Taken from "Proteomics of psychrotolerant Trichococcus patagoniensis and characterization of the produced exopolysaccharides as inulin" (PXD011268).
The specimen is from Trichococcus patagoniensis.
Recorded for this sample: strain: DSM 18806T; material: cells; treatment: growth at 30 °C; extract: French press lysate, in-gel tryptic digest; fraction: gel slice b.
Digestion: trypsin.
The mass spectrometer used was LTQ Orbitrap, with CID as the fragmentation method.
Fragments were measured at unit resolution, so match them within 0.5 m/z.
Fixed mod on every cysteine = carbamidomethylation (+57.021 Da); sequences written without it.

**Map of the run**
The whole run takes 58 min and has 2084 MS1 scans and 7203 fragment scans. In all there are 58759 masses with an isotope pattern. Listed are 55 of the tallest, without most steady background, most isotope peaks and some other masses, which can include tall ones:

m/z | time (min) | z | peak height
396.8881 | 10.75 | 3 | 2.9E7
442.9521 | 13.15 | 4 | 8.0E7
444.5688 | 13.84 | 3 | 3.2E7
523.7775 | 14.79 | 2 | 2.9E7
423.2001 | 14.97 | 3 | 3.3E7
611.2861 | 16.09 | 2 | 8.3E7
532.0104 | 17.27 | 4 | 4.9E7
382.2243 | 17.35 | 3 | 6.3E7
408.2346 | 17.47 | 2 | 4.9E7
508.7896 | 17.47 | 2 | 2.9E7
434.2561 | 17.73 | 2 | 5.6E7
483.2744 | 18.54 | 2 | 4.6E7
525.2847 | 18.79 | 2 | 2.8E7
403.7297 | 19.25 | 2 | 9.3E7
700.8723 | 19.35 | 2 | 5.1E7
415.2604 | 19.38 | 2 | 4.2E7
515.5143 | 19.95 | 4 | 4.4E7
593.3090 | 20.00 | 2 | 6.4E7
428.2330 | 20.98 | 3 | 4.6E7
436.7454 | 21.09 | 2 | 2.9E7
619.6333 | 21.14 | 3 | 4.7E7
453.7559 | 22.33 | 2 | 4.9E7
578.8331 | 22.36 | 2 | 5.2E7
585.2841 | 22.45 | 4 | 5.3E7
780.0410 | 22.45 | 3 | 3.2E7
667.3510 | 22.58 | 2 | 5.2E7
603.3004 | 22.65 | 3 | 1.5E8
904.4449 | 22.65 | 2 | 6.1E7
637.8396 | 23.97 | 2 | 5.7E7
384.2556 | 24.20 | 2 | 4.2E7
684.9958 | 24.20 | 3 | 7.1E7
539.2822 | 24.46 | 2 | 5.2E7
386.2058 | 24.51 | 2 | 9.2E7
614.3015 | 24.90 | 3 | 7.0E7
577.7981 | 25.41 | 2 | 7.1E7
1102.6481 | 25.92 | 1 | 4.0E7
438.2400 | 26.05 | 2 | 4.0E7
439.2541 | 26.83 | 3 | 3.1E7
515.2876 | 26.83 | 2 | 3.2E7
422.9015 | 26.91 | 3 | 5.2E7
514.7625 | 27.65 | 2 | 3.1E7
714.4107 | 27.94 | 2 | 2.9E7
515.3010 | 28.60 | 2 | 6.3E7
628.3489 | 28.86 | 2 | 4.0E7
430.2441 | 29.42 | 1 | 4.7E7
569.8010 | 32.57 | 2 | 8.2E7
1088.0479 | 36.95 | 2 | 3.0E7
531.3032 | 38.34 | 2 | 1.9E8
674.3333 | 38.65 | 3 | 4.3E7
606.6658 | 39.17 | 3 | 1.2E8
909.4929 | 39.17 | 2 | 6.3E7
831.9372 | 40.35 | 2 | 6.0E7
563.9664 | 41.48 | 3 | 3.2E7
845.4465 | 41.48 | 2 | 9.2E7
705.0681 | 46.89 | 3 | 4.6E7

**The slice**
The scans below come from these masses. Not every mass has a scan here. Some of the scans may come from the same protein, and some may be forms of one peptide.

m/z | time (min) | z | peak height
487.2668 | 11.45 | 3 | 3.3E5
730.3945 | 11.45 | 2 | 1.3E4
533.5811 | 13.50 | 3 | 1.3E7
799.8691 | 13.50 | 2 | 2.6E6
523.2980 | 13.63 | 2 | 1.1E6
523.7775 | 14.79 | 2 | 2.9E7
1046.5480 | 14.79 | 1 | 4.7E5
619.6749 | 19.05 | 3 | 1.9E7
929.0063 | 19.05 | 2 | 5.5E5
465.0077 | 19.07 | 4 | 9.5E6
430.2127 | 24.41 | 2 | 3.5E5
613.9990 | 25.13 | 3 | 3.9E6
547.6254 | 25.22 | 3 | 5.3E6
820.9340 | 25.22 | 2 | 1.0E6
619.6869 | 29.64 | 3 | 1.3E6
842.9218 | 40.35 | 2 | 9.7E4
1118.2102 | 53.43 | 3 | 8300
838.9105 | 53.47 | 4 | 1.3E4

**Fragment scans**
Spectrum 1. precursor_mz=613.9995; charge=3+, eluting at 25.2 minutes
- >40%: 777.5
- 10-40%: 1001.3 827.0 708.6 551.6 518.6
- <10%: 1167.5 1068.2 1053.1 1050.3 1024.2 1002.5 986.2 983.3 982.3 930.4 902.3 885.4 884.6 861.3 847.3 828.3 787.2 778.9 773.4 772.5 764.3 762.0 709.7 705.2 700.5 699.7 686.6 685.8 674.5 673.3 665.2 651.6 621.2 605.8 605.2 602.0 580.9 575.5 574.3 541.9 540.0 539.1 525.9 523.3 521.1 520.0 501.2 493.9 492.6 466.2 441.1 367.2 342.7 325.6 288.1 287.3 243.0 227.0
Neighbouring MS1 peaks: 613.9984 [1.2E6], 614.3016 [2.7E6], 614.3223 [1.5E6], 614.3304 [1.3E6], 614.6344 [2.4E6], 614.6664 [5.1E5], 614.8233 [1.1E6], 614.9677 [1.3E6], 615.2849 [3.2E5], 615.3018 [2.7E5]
What each peak is: 523.3 = y10^2, 539.1 = b5, 574.3 = y5, 575.5 = y5 13C, 651.6 = y13^2, 673.3 = y6, 674.5 = y6 13C, 708.6 = y14^2, 772.5 = y7, 777.5 = b8-18, 847.3 = b17^2, 1167.5 = b12
Possible identities: {"(pyro)-QIAENAGKEGSVVADKIK": 0.90}

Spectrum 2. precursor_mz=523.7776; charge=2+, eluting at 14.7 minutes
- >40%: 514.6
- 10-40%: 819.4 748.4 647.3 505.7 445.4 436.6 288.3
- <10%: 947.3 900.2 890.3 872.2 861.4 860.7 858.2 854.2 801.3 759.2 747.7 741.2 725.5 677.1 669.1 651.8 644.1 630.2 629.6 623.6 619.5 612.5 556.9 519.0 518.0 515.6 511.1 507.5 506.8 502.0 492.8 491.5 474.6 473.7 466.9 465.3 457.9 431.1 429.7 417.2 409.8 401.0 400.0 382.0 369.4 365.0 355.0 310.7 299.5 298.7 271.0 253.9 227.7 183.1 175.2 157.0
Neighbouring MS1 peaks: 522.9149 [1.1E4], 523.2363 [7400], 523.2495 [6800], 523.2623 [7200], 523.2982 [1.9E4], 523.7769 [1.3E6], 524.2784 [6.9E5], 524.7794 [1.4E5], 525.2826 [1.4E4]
What each peak is: 271.0 = a4 or y2-17, 288.3 = y2, 382.0 = b5-18, 417.2 = y3, 436.6 = y8-18^2, 445.4 = y8^2, 511.1 = b6-18, 514.6 = parent-18^2, 518.0 = y4, 647.3 = y5, 741.2 = b8-18, 748.4 = y6, 759.2 = b8, 819.4 = y7, 890.3 = y8, 947.3 = y9
Possible identities: {"VGAATETELR": 0.99}

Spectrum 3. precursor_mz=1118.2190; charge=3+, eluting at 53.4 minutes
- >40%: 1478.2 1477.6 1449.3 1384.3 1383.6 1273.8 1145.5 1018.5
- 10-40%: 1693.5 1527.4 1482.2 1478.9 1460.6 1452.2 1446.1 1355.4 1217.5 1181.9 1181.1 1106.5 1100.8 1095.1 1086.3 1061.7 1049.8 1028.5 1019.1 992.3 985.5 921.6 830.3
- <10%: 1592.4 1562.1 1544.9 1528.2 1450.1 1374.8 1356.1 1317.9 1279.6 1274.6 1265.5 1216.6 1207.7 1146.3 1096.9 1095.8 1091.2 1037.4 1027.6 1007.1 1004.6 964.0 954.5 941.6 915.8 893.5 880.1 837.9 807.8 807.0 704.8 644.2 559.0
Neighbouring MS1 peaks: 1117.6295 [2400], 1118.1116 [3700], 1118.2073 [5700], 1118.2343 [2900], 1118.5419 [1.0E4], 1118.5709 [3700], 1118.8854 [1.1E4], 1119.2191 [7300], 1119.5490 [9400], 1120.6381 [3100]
What each peak is: 644.2 = b7, 830.3 = y15^2, 880.1 = y16^2, 964.0 = y17-18^2, 985.5 = y27^3, 992.3 = b10, 1018.5 = y28^3, 1028.5 = y9, 1037.4 = y18^2, 1061.7 = y29^3, 1095.1 = y19^2, 1145.5 = y20^2, 1181.1 = y21^2, 1207.7 = y22-18^2, 1216.6 = y22^2, 1273.8 = y23^2, 1279.6 = b13, 1355.4 = y24^2, 1383.6 = y25^2, 1449.3 = y26^2, 1478.2 = y27^2, 1527.4 = y28^2, 1693.5 = b16
Possible identities: {"GLEVGMGYNAATDEWVNM(ox)IEAGIVDPTKVTR": 0.99}

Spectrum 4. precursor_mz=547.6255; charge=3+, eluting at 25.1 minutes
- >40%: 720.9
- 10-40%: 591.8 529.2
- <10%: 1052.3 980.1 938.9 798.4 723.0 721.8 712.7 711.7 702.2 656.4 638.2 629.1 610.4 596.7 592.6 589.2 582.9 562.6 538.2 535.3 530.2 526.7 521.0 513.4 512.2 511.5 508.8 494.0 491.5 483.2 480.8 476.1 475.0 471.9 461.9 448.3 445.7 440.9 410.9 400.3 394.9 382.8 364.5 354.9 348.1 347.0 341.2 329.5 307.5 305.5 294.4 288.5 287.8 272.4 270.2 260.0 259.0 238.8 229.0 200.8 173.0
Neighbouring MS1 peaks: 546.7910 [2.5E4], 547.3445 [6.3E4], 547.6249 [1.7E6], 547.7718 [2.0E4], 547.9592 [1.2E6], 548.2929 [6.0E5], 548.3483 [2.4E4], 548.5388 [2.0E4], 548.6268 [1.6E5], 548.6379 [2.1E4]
What each peak is: 173.0 = a2, 200.8 = b2, 526.7 = b9^2, 538.2 = b5-18, 589.2 = y6, 591.8 = y11^2, 656.4 = y12^2, 702.2 = y7, 720.9 = y13^2
Possible identities: {"SLEEPVRQIAENAGK": 0.99}

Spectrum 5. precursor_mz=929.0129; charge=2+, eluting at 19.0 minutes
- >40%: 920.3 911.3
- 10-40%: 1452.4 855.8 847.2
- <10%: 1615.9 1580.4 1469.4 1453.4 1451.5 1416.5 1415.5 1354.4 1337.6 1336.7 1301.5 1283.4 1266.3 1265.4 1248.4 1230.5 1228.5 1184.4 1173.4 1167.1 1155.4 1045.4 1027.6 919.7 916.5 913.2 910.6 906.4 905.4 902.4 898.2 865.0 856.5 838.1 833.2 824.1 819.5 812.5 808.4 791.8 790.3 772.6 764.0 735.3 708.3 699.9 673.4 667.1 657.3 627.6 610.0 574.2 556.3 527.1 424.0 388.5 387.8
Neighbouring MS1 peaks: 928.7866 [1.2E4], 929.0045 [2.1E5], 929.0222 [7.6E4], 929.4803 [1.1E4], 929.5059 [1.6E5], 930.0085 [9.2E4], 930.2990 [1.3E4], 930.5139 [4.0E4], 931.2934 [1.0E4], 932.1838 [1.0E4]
Against scan 1, the neutral mass is about 17.03 Da heavier. The peaks in common include that scan's y5, y6 and y14^2. Moved by the same mass: scan 1's b12 to 1184.4.
What each peak is: 574.2 = y5, 610.0 = b6-17, 673.4 = y6, 708.3 = y14^2, 735.3 = b15^2, 808.4 = y16^2, 847.2 = b17-17^2 or b17-18^2, 855.8 = b17^2 or y17-18^2, 865.0 = y17^2, 916.5 = y9, 1045.4 = y10, 1173.4 = y11, 1184.4 = b12, 1230.5 = y12, 1301.5 = y13, 1415.5 = y14, 1416.5 = y14 13C, 1451.5 = b15-18, 1452.4 = b15-17, 1453.4 = b15-17 13C, 1469.4 = b15, 1615.9 = y16
Possible identities: {"QIAENAGKEGSVVADKIK": 0.99}

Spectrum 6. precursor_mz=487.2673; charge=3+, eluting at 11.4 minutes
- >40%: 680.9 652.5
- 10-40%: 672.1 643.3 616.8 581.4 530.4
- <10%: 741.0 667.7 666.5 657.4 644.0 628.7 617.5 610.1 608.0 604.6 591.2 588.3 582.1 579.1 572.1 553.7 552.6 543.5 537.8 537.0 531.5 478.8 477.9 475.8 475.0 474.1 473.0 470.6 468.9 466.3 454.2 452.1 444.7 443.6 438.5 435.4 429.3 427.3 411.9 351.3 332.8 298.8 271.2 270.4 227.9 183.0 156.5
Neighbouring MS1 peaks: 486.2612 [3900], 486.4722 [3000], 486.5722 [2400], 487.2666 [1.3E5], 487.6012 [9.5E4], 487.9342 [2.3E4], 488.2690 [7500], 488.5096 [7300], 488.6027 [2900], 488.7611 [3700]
What each peak is: 351.3 = y5^2, 429.3 = y11-18^3, 435.4 = y11^3, 466.3 = y7^2, 581.4 = y9^2, 608.0 = y10-18^2, 616.8 = y10^2, 643.3 = y11-18^2, 652.5 = y11^2, 657.4 = b12^2, 672.1 = y12-18^2, 680.9 = y12^2
Possible identities: {"VGAATETELRERK": 0.99}

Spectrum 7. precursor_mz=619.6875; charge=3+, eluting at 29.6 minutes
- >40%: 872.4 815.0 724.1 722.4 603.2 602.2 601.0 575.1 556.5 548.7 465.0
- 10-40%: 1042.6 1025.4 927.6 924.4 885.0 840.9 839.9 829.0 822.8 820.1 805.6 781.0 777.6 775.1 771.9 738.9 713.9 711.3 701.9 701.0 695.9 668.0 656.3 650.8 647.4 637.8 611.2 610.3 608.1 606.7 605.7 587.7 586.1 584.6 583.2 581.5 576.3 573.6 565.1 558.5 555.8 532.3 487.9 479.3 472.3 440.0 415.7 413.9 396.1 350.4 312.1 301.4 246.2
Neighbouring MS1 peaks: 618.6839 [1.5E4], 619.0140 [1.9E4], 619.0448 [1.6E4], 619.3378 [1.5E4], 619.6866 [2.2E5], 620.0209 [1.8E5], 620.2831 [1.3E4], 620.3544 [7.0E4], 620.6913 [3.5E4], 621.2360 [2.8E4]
What each peak is: 555.8 = b13^2, 587.7 = y11^2, 647.4 = y5, 722.4 = y14^2, 771.9 = y15^2, 829.0 = y17^2, 872.4 = y18^2
Possible identities: {"LSGGVGVIKVGAATETELR": 0.90}

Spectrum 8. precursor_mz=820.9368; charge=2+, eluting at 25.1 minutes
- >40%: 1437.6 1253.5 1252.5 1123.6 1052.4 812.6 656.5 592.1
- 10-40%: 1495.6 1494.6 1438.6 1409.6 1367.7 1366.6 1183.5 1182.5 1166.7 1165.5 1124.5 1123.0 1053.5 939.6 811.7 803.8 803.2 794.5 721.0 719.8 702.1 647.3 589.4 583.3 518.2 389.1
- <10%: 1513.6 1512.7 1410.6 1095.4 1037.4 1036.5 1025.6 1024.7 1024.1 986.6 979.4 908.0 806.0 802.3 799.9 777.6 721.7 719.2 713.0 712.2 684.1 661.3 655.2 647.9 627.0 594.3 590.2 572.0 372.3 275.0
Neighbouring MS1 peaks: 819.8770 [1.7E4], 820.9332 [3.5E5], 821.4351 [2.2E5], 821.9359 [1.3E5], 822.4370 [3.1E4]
Same neutral mass as scan 4, in a different charge state and at about the same time. The peaks in common include scan 4's y6, y7, y11^2 and y12^2.
What each peak is: 275.0 = y3, 372.3 = y4-17, 389.1 = y4, 518.2 = y5, 572.0 = y6-17, 589.4 = y6, 590.2 = y6 13C, 592.1 = y11^2, 627.0 = b11^2 or a6, 647.3 = y12-18^2, 655.2 = b6, 656.5 = y12^2, 702.1 = y7, 777.6 = y14^2, 794.5 = b7-17, 811.7 = parent-18^2, 939.6 = b8, 986.6 = y9, 1052.4 = b9, 1053.5 = b9 13C, 1095.4 = a10, 1123.6 = b10, 1124.5 = b10 13C, 1165.5 = y11-17, 1166.7 = y11-17 13C, 1182.5 = y11, 1183.5 = y11 13C, 1252.5 = b11, 1253.5 = b11 13C, 1366.6 = b12, 1367.7 = b12 13C, 1437.6 = b13, 1438.6 = b13 13C, 1494.6 = b14, 1495.6 = b14 13C
Possible identities: {"SLEEPVRQIAENAGK": 0.99}

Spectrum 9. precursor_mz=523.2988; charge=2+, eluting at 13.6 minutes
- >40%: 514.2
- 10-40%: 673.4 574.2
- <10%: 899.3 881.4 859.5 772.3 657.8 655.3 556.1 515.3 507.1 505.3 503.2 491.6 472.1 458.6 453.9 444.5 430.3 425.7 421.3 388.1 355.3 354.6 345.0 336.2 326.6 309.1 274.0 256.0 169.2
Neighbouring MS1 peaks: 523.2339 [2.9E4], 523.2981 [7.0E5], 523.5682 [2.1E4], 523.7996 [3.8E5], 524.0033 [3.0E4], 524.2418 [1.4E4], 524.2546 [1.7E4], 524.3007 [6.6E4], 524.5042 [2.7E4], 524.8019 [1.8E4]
Against scan 1, this peptide measures about 794.39 Da lighter. Shared peaks include scan 1's y5, y6 and y7.
What each peak is: 274.0 = b3, 388.1 = y3, 458.6 = y9^2, 472.1 = b5, 503.2 = y4, 514.2 = parent-18^2, 574.2 = y5, 673.4 = y6, 772.3 = y7, 881.4 = b9-18, 899.3 = b9
Possible identities: {"EGSVVADKIK": 0.99}

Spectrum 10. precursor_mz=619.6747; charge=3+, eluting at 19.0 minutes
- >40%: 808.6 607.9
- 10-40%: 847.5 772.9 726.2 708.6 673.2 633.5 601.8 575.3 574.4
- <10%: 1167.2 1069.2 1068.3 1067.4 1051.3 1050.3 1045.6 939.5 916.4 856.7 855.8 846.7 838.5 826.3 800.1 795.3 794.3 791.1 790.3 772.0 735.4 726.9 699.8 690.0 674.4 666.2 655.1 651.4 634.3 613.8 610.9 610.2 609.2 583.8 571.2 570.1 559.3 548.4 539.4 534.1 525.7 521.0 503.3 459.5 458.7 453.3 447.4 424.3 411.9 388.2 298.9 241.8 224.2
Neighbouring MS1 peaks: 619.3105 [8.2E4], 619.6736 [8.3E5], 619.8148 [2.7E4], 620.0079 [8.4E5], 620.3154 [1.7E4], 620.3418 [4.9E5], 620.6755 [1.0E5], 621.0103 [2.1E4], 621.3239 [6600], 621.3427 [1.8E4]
The same neutral mass as scan 5, at another charge and at about the same time. Shared peaks include scan 5's b15^2, y5, y6, y9, y10, y14^2 and y16^2.
What each peak is: 224.2 = b2-18, 388.2 = y3, 458.7 = y9^2, 503.3 = y4, 539.4 = y16^3, 574.4 = y5, 583.8 = b12-18^2, 609.2 = b6-18, 610.2 = b6-17, 633.5 = b13-18^2, 651.4 = y13^2, 666.2 = b7-18, 673.2 = y6, 674.4 = y6 13C, 708.6 = y14^2, 726.2 = b15-18^2, 735.4 = b15^2, 772.9 = y15^2, 790.3 = b16-18^2, 794.3 = b8-18, 808.6 = y16^2, 916.4 = y9, 1045.6 = y10
Possible identities: {"QIAENAGKEGSVVADKIK": 0.99}

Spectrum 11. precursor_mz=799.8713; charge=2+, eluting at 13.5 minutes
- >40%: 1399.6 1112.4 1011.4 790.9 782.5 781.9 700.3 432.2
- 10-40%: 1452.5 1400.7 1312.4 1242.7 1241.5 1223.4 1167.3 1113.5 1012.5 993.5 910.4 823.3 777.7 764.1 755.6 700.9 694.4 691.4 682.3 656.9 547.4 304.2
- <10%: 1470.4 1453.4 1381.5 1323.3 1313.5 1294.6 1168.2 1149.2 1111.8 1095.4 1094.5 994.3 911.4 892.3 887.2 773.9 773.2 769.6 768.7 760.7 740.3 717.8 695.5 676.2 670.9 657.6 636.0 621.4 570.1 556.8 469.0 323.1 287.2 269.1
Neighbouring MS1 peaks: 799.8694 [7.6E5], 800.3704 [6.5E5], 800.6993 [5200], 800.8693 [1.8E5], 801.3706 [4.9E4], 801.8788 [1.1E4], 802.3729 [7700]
What each peak is: 269.1 = b3-18, 287.2 = b3, 432.2 = y3, 469.0 = b5-18, 547.4 = y4, 556.8 = y9^2, 570.1 = b6-18, 621.4 = y10^2, 656.9 = y11^2, 676.2 = y5-18, 691.4 = y12-18^2, 694.4 = y5, 695.5 = y5 13C, 700.3 = y12^2, 764.1 = y13^2, 790.9 = parent-18^2, 823.3 = y6, 887.2 = b9-18, 892.3 = y7-18, 910.4 = y7, 911.4 = y7 13C, 993.5 = y8-18, 1011.4 = y8, 1012.5 = y8 13C, 1094.5 = y9-18, 1095.4 = y9-17, 1112.4 = y9, 1113.5 = y9 13C, 1167.3 = b11, 1168.2 = b11 13C, 1223.4 = y10-18, 1241.5 = y10, 1242.7 = y10 13C, 1294.6 = y11-18, 1312.4 = y11, 1313.5 = y11 13C, 1323.3 = b12, 1381.5 = y12-18, 1399.6 = y12, 1400.7 = y12 13C, 1452.5 = b13, 1453.4 = b13 13C
Possible identities: {"AQSAETTSEFDREK": 0.99}

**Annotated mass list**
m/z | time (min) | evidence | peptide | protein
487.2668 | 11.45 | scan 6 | VGAATETELRERK | groEL
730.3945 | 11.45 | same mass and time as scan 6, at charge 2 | VGAATETELRERK | groEL
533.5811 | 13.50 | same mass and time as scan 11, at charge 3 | AQSAETTSEFDREK | groEL
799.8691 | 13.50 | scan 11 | AQSAETTSEFDREK | groEL
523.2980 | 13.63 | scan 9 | EGSVVADKIK | groEL
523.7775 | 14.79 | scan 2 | VGAATETELR | groEL
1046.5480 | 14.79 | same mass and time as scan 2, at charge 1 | VGAATETELR | groEL
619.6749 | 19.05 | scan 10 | QIAENAGKEGSVVADKIK | groEL
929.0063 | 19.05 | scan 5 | QIAENAGKEGSVVADKIK | groEL
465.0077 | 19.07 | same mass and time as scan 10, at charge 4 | QIAENAGKEGSVVADKIK | groEL
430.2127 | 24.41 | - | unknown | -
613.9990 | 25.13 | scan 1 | (pyro)-QIAENAGKEGSVVADKIK | groEL
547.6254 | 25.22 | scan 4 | SLEEPVRQIAENAGK | groEL
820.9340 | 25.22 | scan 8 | SLEEPVRQIAENAGK | groEL
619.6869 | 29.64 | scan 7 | LSGGVGVIKVGAATETELR | groEL
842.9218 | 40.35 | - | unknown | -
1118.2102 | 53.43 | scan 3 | GLEVGMGYNAATDEWVNM(ox)IEAGIVDPTKVTR | groEL
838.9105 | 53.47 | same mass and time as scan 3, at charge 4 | GLEVGMGYNAATDEWVNM(ox)IEAGIVDPTKVTR | groEL

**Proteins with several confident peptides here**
- Scans 1, 2, 3, 4, 5, 6, 7, 8, 9, 10 and 11: 8 peptides of Chaperonin GroEL (groEL, A0A2T5I8C0). These scans cover residues 349-362, 370-391 and 443-498 of its 537 residues.